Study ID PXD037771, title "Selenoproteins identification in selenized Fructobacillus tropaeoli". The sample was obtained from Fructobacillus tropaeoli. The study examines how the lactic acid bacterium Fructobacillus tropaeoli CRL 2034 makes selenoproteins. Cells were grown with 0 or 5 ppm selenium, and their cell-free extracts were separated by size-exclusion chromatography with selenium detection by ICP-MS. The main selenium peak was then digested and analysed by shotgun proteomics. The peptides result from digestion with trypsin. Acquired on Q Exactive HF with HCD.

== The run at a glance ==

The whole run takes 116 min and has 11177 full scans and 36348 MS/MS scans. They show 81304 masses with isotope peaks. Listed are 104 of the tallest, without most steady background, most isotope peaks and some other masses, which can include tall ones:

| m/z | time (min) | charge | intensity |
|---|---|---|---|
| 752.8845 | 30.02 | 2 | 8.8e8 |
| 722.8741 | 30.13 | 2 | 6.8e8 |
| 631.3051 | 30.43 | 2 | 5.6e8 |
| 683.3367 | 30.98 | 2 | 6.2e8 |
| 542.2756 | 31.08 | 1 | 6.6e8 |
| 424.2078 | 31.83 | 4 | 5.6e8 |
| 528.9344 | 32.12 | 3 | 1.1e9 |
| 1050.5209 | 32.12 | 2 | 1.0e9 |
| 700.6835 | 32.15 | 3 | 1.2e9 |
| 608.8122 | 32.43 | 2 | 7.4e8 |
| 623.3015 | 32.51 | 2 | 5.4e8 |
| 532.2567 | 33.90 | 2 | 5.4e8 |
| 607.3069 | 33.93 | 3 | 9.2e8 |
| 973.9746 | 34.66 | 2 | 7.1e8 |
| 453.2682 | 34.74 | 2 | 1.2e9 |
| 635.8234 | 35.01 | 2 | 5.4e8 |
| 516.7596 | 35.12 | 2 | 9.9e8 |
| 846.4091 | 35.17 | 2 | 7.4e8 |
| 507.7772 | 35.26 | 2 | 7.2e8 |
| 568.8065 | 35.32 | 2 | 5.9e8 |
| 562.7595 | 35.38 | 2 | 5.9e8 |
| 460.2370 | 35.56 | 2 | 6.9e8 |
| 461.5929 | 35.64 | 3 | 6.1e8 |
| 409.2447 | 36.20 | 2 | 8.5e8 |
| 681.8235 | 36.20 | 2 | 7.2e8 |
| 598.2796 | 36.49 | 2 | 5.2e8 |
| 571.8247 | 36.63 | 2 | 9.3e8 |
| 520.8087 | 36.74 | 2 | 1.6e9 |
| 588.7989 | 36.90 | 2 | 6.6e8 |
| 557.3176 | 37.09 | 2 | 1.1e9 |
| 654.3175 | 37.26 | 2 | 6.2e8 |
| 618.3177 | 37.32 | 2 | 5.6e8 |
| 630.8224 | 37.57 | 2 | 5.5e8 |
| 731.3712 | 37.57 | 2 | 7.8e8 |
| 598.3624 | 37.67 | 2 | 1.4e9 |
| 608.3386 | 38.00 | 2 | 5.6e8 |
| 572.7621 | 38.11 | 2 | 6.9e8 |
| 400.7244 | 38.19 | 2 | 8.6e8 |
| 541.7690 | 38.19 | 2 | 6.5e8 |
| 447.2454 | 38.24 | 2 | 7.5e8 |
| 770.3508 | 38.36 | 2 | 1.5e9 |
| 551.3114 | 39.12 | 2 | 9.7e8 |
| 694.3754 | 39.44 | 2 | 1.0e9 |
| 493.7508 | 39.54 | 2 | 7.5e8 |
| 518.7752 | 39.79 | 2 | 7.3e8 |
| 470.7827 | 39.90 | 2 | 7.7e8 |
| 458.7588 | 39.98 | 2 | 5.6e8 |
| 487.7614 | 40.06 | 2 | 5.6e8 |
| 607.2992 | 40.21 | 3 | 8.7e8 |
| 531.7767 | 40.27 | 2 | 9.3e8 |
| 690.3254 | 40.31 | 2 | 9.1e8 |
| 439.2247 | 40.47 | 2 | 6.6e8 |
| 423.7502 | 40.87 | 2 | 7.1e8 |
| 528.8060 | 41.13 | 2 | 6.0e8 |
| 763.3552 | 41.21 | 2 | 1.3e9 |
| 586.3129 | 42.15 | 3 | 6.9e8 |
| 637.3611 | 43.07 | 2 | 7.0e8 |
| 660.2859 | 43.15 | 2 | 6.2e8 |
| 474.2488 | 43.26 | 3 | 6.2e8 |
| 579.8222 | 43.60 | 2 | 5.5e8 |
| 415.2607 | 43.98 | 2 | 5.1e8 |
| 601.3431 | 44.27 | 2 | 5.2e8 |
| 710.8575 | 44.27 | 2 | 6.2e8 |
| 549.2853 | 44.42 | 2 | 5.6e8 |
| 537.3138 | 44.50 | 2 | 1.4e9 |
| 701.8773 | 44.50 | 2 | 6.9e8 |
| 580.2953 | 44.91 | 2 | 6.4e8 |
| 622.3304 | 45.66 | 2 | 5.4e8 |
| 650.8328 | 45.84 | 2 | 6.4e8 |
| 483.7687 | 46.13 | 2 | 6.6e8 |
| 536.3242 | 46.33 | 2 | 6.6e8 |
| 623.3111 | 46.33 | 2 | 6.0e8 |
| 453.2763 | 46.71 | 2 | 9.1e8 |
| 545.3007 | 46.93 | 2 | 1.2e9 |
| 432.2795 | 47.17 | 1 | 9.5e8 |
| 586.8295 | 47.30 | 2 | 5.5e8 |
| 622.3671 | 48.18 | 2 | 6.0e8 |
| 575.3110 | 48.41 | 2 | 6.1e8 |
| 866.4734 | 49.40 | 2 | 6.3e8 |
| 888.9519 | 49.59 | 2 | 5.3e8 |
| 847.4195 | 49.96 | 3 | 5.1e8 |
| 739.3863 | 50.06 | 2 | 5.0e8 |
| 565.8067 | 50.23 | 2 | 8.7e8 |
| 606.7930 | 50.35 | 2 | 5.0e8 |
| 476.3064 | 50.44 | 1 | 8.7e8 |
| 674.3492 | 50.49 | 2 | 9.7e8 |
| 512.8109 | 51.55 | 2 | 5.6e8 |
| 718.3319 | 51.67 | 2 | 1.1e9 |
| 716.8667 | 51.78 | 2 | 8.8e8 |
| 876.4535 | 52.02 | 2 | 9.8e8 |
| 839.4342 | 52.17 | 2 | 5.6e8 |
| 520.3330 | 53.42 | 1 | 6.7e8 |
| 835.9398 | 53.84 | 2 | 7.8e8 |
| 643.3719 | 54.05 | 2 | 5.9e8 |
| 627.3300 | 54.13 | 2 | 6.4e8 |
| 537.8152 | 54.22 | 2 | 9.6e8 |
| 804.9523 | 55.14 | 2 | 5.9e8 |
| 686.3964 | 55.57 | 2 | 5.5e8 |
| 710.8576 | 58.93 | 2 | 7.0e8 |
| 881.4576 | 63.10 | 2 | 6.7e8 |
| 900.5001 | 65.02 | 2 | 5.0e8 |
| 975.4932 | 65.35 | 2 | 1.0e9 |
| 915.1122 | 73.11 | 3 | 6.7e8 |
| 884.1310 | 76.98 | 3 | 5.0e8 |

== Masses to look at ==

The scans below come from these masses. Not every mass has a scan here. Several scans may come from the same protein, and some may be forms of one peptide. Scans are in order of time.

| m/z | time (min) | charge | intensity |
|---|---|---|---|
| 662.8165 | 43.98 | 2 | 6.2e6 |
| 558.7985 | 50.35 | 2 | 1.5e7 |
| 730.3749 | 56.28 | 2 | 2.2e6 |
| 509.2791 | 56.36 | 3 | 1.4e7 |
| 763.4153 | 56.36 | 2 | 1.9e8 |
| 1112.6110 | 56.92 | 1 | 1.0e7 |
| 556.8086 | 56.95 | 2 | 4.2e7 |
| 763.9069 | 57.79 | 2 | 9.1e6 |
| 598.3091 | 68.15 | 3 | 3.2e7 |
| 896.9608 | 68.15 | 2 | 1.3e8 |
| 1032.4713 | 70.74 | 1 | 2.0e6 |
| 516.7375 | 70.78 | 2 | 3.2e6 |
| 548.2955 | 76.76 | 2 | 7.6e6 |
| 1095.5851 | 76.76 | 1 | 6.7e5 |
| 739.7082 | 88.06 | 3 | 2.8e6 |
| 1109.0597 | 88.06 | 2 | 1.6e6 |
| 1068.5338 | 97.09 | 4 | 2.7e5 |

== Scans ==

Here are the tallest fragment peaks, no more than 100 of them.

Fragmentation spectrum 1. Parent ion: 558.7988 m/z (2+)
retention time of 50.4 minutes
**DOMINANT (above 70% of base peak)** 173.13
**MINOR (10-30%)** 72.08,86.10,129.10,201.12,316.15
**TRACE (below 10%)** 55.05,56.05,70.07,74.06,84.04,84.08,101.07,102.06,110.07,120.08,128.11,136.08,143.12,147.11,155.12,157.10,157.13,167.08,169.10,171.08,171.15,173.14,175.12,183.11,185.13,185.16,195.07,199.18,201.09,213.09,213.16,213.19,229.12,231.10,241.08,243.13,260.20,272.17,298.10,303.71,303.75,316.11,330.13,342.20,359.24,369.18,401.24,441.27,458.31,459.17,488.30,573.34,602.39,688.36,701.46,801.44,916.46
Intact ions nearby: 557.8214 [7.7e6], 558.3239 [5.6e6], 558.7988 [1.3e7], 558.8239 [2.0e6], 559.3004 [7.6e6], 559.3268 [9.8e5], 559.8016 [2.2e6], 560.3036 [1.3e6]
Fragment assignments: 175.12 [y1], 359.24 [y3], 458.31 [y4], 573.34 [y5], 688.36 [y6], 801.44 [y7], 916.46 [y8], 201.12 [b2], 316.15 [b3], 441.27 [y4-NH3], 183.11 [b2-H2O], 74.06 [a1], 173.13 [a2], 157.13 [int. LA-CO], 185.13 [int. LA], 229.12 [int. DI], 330.13 [int. DDV], 459.17 [int. DIDD], 72.08 [Imm-V], 86.10 [Imm-L/I]
Match: TVDIDDVLAR [very high, 99%]

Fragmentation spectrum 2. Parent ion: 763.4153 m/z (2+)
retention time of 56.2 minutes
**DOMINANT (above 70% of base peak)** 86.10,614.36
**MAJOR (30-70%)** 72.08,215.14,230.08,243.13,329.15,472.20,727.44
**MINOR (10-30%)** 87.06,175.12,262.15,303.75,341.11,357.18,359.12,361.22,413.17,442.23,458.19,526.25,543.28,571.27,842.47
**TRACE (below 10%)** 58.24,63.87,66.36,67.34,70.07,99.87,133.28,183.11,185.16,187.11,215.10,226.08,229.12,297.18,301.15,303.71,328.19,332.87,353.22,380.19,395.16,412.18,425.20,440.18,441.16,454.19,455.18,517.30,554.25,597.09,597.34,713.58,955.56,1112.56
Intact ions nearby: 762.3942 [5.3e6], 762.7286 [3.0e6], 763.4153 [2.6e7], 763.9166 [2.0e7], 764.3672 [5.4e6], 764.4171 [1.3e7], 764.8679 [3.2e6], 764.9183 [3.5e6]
Fragment assignments: 175.12 [y1], 262.15 [y2], 361.22 [y3], 517.30 [y5], 614.36 [y6], 727.44 [y7], 842.47 [y8], 955.56 [y9], 243.13 [b2], 357.18 [b3], 472.20 [b4], 571.27 [b5], 597.34 [y6-NH3], 454.19 [b4-H2O], 455.18 [b4-NH3], 554.25 [b5-NH3], 215.14 [a2], 543.28 [a5], 187.11 [int. VS], 215.10 [int. DV], 229.12 [int. ID], 230.08 [int. ND], 328.19 [int. DVI], 329.15 [int. NDV], 341.11 [int. END-H2O], 353.22 [int. PGVV], 359.12 [int. END], 442.23 [int. NDVI], 458.19 [int. ENDV], 70.07 [Imm-P], 72.08 [Imm-V], 86.10 [Imm-L/I], 87.06 [Imm-N]
Match: LENDVIDLPGVVSR [very high, 99%]

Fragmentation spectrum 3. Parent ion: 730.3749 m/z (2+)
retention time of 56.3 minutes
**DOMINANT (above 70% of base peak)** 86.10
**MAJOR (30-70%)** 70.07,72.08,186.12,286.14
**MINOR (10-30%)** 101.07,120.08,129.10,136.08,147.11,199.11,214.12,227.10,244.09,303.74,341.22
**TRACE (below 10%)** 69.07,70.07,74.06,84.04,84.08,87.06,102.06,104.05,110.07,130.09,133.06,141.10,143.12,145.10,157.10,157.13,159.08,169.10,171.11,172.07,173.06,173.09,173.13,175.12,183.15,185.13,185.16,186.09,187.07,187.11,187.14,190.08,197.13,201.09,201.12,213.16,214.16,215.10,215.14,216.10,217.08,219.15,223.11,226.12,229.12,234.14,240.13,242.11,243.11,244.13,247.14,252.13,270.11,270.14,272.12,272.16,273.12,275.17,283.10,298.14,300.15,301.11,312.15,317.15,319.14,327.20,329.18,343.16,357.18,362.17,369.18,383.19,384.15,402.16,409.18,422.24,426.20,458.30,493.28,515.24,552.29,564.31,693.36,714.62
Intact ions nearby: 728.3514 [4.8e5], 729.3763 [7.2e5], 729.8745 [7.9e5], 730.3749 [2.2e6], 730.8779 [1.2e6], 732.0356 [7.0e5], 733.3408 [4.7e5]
Fragment assignments: 147.11 [y1], 275.17 [y3], 422.24 [y4], 493.28 [y5], 564.31 [y6], 693.36 [y7], 552.29 [y11++], 171.11 [b2], 286.14 [b3], 357.18 [b4], 129.10 [y1-H2O], 130.09 [y1-NH3], 201.12 [y2-NH3], 143.12 [a2], 329.18 [a4], 244.09 [int. GDA], 272.12 [int. EAA], 298.14 [int. APE], 369.18 [int. APEA], 70.07 [Imm-P], 84.04 [Imm-E-H2O], 84.08 [Imm-K-NH3], 86.10 [Imm-L/I], 102.06 [Imm-E], 120.08 [Imm-F]
Match: IGDAPEAIEAAFGAK [high, 90%]

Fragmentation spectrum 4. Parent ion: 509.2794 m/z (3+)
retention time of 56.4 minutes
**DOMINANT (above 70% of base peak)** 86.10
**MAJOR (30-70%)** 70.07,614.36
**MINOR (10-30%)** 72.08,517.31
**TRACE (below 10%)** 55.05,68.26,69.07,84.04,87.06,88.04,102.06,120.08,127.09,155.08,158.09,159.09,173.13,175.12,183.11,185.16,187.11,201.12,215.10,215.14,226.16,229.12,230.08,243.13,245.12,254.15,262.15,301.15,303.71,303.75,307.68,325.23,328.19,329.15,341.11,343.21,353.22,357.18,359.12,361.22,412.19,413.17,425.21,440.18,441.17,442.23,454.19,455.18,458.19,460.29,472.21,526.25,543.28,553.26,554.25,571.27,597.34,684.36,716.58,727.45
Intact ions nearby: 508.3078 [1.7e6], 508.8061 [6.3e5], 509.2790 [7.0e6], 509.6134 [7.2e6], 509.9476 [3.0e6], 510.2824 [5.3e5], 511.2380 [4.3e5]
The same neutral mass as scan 2, in a different charge state and at about the same time. Shared peaks include that scan's b4, b5, y1, y2, y3, y5, y6 and y7.
Fragment assignments: 175.12 [y1], 262.15 [y2], 361.22 [y3], 460.29 [y4], 517.31 [y5], 614.36 [y6], 307.68 [y6++], 727.45 [y7], 243.13 [b2], 357.18 [b3], 472.21 [b4], 571.27 [b5], 684.36 [b6], 158.09 [y1-NH3], 245.12 [y2-NH3], 343.21 [y3-H2O], 597.34 [y6-NH3], 454.19 [b4-H2O], 455.18 [b4-NH3], 553.26 [b5-H2O], 554.25 [b5-NH3], 215.14 [a2], 543.28 [a5], 127.09 [int. PG-CO], 155.08 [int. PG], 187.11 [int. VS], 201.12 [int. ID-CO], 215.10 [int. DV], 229.12 [int. ID], 230.08 [int. ND], 254.15 [int. PGV], 328.19 [int. DVI], 329.15 [int. NDV], 341.11 [int. END-H2O], 353.22 [int. PGVV], 359.12 [int. END], 442.23 [int. NDVI], 458.19 [int. ENDV], 70.07 [Imm-P], 72.08 [Imm-V], 84.04 [Imm-E-H2O], 86.10 [Imm-L/I], 87.06 [Imm-N], 88.04 [Imm-D], 102.06 [Imm-E]
Match: LENDVIDLPGVVSR [very high, 99%]

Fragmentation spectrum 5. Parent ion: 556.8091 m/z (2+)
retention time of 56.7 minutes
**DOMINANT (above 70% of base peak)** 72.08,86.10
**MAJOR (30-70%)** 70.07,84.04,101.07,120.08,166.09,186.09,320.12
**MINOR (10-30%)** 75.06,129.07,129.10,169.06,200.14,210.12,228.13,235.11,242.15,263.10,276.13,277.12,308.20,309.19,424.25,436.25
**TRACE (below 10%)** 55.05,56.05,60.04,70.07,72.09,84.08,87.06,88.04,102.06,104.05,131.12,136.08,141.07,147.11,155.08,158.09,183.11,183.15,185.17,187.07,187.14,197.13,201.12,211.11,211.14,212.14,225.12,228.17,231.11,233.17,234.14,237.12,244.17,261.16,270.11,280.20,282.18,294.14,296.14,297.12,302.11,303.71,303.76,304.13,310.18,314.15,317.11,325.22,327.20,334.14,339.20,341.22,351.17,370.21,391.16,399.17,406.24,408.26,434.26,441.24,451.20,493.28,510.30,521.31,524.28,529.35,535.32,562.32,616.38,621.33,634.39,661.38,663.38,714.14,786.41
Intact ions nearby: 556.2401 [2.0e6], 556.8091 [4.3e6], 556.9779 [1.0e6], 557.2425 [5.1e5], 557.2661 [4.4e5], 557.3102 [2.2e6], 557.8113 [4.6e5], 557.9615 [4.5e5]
Fragment assignments: 166.09 [y1], 294.14 [y2], 351.17 [y3], 786.41 [y7], 228.13 [b2], 327.20 [b3], 424.25 [b4], 521.31 [b5], 634.39 [b6], 276.13 [y2-H2O], 277.12 [y2-NH3], 334.14 [y3-NH3], 210.12 [b2-H2O], 211.11 [b2-NH3], 309.19 [b3-H2O], 310.18 [b3-NH3], 406.24 [b4-H2O], 616.38 [b6-H2O], 101.07 [a1], 200.14 [a2], 158.09 [int. QG-CO], 183.15 [int. PL-CO], 186.09 [int. QG], 197.13 [int. VP], 211.14 [int. PL], 242.15 [int. LQ], 308.20 [int. PPL], 314.15 [int. QGQ], 339.20 [int. PLQ], 436.25 [int. PPLQ], 493.28 [int. PPLQG], 621.33 [int. PPLQGQ], 70.07 [Imm-P], 72.08 [Imm-V], 84.04 [Imm-Q-NH3], 86.10 [Imm-L/I], 120.08 [Imm-F]
Match: QVVPPLQGQF [very high, 99%]

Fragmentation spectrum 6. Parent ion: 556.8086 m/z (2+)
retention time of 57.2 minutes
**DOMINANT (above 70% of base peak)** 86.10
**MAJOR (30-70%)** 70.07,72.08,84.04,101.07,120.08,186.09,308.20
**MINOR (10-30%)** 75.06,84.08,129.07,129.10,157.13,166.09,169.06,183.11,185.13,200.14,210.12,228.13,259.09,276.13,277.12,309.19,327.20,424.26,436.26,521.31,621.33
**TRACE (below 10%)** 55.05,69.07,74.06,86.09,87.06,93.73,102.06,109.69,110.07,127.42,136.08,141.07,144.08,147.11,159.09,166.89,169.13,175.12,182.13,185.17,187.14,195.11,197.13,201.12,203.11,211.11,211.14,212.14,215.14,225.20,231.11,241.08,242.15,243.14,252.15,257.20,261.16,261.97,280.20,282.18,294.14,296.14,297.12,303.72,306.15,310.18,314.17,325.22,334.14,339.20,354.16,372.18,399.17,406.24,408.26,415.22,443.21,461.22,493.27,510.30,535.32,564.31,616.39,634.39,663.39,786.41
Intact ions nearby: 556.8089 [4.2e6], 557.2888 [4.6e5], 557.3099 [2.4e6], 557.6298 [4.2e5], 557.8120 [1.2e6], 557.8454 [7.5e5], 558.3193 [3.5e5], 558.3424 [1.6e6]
The same precursor as scan 5 and at about the same time. The peaks in common include scan 5's b2, b3, b4, b5, b6, y1, y2 and y7.
Fragment assignments: 166.09 [y1], 294.14 [y2], 786.41 [y7], 228.13 [b2], 327.20 [b3], 424.26 [b4], 521.31 [b5], 634.39 [b6], 276.13 [y2-H2O], 277.12 [y2-NH3], 334.14 [y3-NH3], 461.22 [y4-H2O], 210.12 [b2-H2O], 211.11 [b2-NH3], 309.19 [b3-H2O], 310.18 [b3-NH3], 406.24 [b4-H2O], 616.39 [b6-H2O], 101.07 [a1], 200.14 [a2], 169.13 [int. VP-CO], 186.09 [int. QG], 195.11 [int. PP], 197.13 [int. VP], 211.14 [int. PL], 242.15 [int. LQ], 308.20 [int. PPL], 339.20 [int. PLQ], 436.26 [int. PPLQ], 493.27 [int. PPLQG], 621.33 [int. PPLQGQ], 70.07 [Imm-P], 72.08 [Imm-V], 84.04 [Imm-Q-NH3], 86.10 [Imm-L/I], 120.08 [Imm-F]
Match: QVVPPLQGQF [very high, 99%]

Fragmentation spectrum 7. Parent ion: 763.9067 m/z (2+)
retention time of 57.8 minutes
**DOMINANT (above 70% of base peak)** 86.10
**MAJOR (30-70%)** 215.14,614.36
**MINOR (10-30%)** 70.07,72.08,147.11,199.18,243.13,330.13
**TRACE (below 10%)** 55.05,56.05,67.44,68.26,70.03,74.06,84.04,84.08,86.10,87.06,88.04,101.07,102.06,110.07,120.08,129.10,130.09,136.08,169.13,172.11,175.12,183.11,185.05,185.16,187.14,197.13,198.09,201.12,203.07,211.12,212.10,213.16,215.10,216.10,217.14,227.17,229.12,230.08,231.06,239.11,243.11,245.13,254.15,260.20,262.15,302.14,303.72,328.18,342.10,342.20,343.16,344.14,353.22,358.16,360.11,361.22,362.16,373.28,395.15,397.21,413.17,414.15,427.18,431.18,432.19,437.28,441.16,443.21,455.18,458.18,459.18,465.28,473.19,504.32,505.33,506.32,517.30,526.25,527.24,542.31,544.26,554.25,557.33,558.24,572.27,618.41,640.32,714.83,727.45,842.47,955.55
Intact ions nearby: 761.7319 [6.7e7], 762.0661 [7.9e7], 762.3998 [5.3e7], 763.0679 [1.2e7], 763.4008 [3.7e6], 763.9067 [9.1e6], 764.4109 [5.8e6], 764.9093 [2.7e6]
Relative to scan 4, this peptide measures about 0.98 Da heavier. Shared peaks include that scan's b2, y1, y2, y3, y5, y6 and y7. Moved by the same mass: that scan's b3 to 358.16, b4 to 473.19.
Fragment assignments: 175.12 [y1], 262.15 [y2], 361.22 [y3], 517.30 [y5], 614.36 [y6], 727.45 [y7], 842.47 [y8], 955.55 [y9], 243.13 [b2], 358.16 [b3], 473.19 [b4], 572.27 [b5], 455.18 [b4-H2O], 554.25 [b5-H2O], 215.14 [a2], 544.26 [a5], 185.16 [int. VI-CO], 201.12 [int. ID-CO], 203.07 [int. N[Deamidated]D-CO], 213.16 [int. VI], 215.10 [int. DV], 229.12 [int. ID], 231.06 [int. N[Deamidated]D], 254.15 [int. PGV], 328.18 [int. DVI], 330.13 [int. N[Deamidated]DV], 342.10 [int. EN[Deamidated]D-H2O], 342.20 [int. IDL], 353.22 [int. PGVV], 360.11 [int. EN[Deamidated]D], 443.21 [int. N[Deamidated]DVI], 70.07 [Imm-P], 72.08 [Imm-V], 84.04 [Imm-E-H2O], 86.10 [Imm-L/I], 88.04 [Imm-D], 102.06 [Imm-E]
Match: LEN[Deamidated]DVIDLPGVVSR [very high, 99%]

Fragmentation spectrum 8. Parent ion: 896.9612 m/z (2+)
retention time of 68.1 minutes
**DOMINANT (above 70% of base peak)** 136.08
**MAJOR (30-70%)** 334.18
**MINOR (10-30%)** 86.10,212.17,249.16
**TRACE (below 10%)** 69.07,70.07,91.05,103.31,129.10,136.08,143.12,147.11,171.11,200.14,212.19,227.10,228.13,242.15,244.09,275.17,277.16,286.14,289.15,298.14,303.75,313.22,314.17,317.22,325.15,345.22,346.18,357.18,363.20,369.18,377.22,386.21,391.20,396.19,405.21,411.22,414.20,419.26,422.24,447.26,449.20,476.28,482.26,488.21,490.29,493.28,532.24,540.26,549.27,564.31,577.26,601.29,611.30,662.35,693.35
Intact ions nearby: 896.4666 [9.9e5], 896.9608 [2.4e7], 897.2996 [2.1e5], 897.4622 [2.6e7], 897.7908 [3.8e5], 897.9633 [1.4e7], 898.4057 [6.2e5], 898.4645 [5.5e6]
Compared with scan 3, this peptide measures about 333.17 Da heavier. The peaks in common include that scan's y1, y3, y4, y5, y6 and y7.
Fragment assignments: 147.11 [y1], 275.17 [y3], 422.24 [y4], 493.28 [y5], 564.31 [y6], 693.35 [y7], 171.11 [b2], 334.18 [b3], 447.26 [b4], 129.10 [y1-H2O], 200.14 [y2-H2O], 405.21 [y4-NH3], 601.29 [b6-H2O], 143.12 [a2], 419.26 [a4], 227.10 [int. PE], 244.09 [int. GDA], 249.16 [int. LY-CO], 277.16 [int. LY], 286.14 [int. IGD], 298.14 [int. APE], 314.17 [int. EAI], 357.18 [int. IGDA], 369.18 [int. APEA], 411.22 [int. PEAI], 449.20 [int. YIGD], 540.26 [int. PEAIE], 611.30 [int. PEAIEA], 70.07 [Imm-P], 86.10 [Imm-L/I], 136.08 [Imm-Y]
Match: GLYIGDAPEAIEAAFGAK [very high, 99%]

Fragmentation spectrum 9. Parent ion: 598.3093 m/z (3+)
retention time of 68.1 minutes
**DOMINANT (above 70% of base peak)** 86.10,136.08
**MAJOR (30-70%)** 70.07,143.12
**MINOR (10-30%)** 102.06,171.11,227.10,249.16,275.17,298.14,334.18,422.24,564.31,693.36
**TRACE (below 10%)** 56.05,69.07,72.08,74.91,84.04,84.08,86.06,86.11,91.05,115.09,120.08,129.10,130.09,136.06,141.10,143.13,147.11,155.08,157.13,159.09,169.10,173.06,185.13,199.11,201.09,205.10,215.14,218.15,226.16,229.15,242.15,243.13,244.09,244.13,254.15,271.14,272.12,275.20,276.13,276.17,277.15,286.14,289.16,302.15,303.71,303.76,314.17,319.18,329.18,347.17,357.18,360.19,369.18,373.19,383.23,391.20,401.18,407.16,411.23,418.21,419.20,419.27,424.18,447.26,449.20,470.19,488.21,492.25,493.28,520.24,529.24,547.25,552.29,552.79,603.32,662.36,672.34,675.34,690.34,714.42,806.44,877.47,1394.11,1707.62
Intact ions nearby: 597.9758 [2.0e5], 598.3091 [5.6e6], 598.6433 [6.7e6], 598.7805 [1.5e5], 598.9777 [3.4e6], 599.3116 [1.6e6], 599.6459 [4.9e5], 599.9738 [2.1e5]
Same neutral mass as scan 8, at another charge and at about the same time. The peaks in common include that scan's b3, b4, y1, y3, y4, y5, y6 and y7.
Fragment assignments: 147.11 [y1], 218.15 [y2], 275.17 [y3], 422.24 [y4], 493.28 [y5], 564.31 [y6], 693.36 [y7], 806.44 [y8], 877.47 [y9], 552.29 [y11++], 171.11 [b2], 334.18 [b3], 447.26 [b4], 129.10 [y1-H2O], 130.09 [y1-NH3], 675.34 [y7-H2O], 672.34 [b7-H2O], 143.12 [a2], 419.27 [a4], 141.10 [int. AP-CO], 157.13 [int. AI-CO], 169.10 [int. AP], 173.06 [int. GD], 185.13 [int. AI], 199.11 [int. PE-CO], 201.09 [int. EA], 205.10 [int. FG], 215.14 [int. IE-CO], 227.10 [int. PE], 243.13 [int. IE], 244.09 [int. GDA], 249.16 [int. LY-CO], 272.12 [int. EAA], 276.13 [int. AFG], 277.15 [int. LY], 286.14 [int. IGD], 298.14 [int. APE], 314.17 [int. EAI], 347.17 [int. AAFG], 357.18 [int. IGDA], 369.18 [int. APEA], 411.23 [int. PEAI], 449.20 [int. YIGD], 70.07 [Imm-P], 84.04 [Imm-E-H2O], 84.08 [Imm-K-NH3], 86.10 [Imm-L/I], 102.06 [Imm-E], 120.08 [Imm-F], 136.08 [Imm-Y], 552.79 [y11++ isotope]
Match: GLYIGDAPEAIEAAFGAK [very high, 99%]

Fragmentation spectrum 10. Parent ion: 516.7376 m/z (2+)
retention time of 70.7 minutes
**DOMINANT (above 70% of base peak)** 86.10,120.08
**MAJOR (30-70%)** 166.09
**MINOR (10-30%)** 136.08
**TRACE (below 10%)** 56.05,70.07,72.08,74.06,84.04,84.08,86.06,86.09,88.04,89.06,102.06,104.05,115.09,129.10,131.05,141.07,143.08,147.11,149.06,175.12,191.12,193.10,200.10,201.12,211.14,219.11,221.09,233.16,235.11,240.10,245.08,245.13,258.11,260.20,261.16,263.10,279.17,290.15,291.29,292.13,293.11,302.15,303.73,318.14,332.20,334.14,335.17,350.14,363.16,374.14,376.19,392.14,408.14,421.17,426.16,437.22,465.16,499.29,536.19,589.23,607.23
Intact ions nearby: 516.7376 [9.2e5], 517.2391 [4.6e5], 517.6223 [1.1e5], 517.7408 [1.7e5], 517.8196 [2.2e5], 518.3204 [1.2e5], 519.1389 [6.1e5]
Fragment assignments: 166.09 [y1], 279.17 [y2], 143.08 [b2], 200.10 [b3], 363.16 [b4], 607.23 [b6], 261.16 [y2-H2O], 589.23 [b6-H2O], 115.09 [a2], 335.17 [a4], 193.10 [int. GY-CO], 221.09 [int. GY], 235.11 [int. DF-CO], 245.08 [int. ED], 263.10 [int. DF], 292.13 [int. AGY], 293.11 [int. YE], 350.14 [int. GYE], 374.14 [int. EDF-H2O], 392.14 [int. EDF], 408.14 [int. YED], 421.17 [int. AGYE], 465.16 [int. GYED], 84.04 [Imm-E-H2O], 86.10 [Imm-L/I], 88.04 [Imm-D], 102.06 [Imm-E], 120.08 [Imm-F], 136.08 [Imm-Y]
Match: AAGYEDFLF [very high, 98%]

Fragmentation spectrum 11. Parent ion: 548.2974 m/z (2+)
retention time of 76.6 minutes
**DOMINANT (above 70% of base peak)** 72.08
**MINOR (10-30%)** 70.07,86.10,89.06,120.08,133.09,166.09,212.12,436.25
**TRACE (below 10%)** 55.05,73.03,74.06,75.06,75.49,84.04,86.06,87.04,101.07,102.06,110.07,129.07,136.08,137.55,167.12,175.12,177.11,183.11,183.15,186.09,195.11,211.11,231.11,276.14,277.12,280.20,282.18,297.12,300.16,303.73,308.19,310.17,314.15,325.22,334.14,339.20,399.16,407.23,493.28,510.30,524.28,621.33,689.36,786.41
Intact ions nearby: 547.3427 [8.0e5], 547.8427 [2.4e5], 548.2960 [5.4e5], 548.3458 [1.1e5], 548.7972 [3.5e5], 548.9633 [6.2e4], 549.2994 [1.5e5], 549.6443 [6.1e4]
Against scan 6, the neutral mass is about 17.02 Da lighter. The peaks in common include scan 6's y1 and y7. Shifted by that mass: that scan's b2 to 211.11, b3 to 310.17, b4 to 407.23.
Fragment assignments: 166.09 [y1], 689.36 [y6], 786.41 [y7], 211.11 [b2], 310.17 [b3], 407.23 [b4], 276.14 [y2-H2O], 277.12 [y2-NH3], 334.14 [y3-NH3], 84.04 [a1], 183.11 [a2], 282.18 [a3], 167.12 [int. PP-CO], 186.09 [int. QG], 195.11 [int. PP], 308.19 [int. PPL], 314.15 [int. QGQ], 339.20 [int. PLQ], 436.25 [int. PPLQ], 493.28 [int. PPLQG], 524.28 [int. PLQGQ], 621.33 [int. PPLQGQ], 70.07 [Imm-P], 72.08 [Imm-V], 86.10 [Imm-L/I], 101.07 [Imm-Q], 120.08 [Imm-F]
Match: [Gln->pyro-Glu]-QVVPPLQGQF [high, 90%]

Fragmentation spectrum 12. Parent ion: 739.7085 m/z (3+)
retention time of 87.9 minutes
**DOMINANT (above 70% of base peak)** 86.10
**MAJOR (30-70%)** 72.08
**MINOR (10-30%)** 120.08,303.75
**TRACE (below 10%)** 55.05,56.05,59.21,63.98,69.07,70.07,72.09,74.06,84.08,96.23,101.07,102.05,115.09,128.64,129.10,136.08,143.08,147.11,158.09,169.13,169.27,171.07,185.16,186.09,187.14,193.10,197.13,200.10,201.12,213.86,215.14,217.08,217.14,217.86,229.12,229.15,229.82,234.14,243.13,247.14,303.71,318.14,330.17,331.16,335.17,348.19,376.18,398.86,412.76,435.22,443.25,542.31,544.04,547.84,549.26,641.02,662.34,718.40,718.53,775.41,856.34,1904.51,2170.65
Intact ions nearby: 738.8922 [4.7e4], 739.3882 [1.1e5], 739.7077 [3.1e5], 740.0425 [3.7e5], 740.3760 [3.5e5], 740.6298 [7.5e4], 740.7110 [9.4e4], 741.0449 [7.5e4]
Fragment assignments: 147.11 [y1], 74.06 [y1++], 234.14 [y2], 348.19 [y3], 435.22 [y4], 549.26 [y5], 662.34 [y6], 143.08 [b2], 200.10 [b3], 129.10 [y1-H2O], 331.16 [y3-NH3], 115.09 [a2], 187.14 [int. IT-CO], 197.13 [int. IT-H2O], 201.12 [int. DI-CO], 215.14 [int. IT], 217.08 [int. TD], 229.12 [int. DI], 247.14 [int. FV], 330.17 [int. ITD], 376.18 [int. DFL], 443.25 [int. ITDI], 72.08 [Imm-V], 84.08 [Imm-K-NH3], 86.10 [Imm-L/I], 102.05 [Imm-E], 120.08 [Imm-F], 136.08 [Imm-Y]
Match: AAGYEDFLFVITDILNSNSK [high, 90%]

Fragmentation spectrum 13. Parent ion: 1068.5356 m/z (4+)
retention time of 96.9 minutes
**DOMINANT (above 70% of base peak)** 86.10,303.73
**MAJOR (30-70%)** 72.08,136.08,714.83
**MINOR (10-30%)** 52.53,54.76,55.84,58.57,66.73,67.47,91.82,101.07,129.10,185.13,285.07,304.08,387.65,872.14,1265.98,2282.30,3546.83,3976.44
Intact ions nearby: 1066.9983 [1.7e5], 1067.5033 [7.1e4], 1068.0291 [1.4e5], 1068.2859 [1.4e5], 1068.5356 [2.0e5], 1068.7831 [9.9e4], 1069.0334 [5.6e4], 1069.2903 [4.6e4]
Fragment assignments: -
Match: unassigned

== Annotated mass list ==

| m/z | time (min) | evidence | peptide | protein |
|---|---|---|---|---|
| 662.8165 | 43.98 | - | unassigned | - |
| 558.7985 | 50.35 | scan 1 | TVDIDDVLAR | inorganic diphosphatase (A0ABN9YN58) |
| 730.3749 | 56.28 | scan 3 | IGDAPEAIEAAFGAK | inorganic diphosphatase (A0ABN9YN58) |
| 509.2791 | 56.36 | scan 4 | LENDVIDLPGVVSR | inorganic diphosphatase (A0ABN9YN58) |
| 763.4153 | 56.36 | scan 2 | LENDVIDLPGVVSR | inorganic diphosphatase (A0ABN9YN58) |
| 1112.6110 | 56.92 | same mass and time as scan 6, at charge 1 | QVVPPLQGQF | inorganic diphosphatase (A0ABN9YN58) |
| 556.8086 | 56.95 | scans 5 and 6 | QVVPPLQGQF | inorganic diphosphatase (A0ABN9YN58) |
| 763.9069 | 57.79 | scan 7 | LEN[Deamidated]DVIDLPGVVSR | inorganic diphosphatase (A0ABN9YN58) |
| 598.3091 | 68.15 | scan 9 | GLYIGDAPEAIEAAFGAK | inorganic diphosphatase (A0ABN9YN58) |
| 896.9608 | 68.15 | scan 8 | GLYIGDAPEAIEAAFGAK | inorganic diphosphatase (A0ABN9YN58) |
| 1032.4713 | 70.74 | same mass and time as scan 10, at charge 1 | AAGYEDFLF | inorganic diphosphatase (A0ABN9YN58) |
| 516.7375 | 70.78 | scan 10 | AAGYEDFLF | inorganic diphosphatase (A0ABN9YN58) |
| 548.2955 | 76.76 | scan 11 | [Gln->pyro-Glu]-QVVPPLQGQF | inorganic diphosphatase (A0ABN9YN58) |
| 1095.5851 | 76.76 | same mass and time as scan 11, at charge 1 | [Gln->pyro-Glu]-QVVPPLQGQF | inorganic diphosphatase (A0ABN9YN58) |
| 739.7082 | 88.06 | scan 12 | AAGYEDFLFVITDILNSNSK | inorganic diphosphatase (A0ABN9YN58) |
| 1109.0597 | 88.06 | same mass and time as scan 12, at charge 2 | AAGYEDFLFVITDILNSNSK | inorganic diphosphatase (A0ABN9YN58) |
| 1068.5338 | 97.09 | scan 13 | unassigned | - |

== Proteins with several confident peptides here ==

- Scans 1, 2, 3, 4, 5, 6, 7, 8, 9, 10, 11 and 12: 7 peptides of inorganic diphosphatase (R53137_KAKDMLNK_00141, A0ABN9YN58). These scans cover residues 219-228, 238-289 and 292-301 of its 301 residues.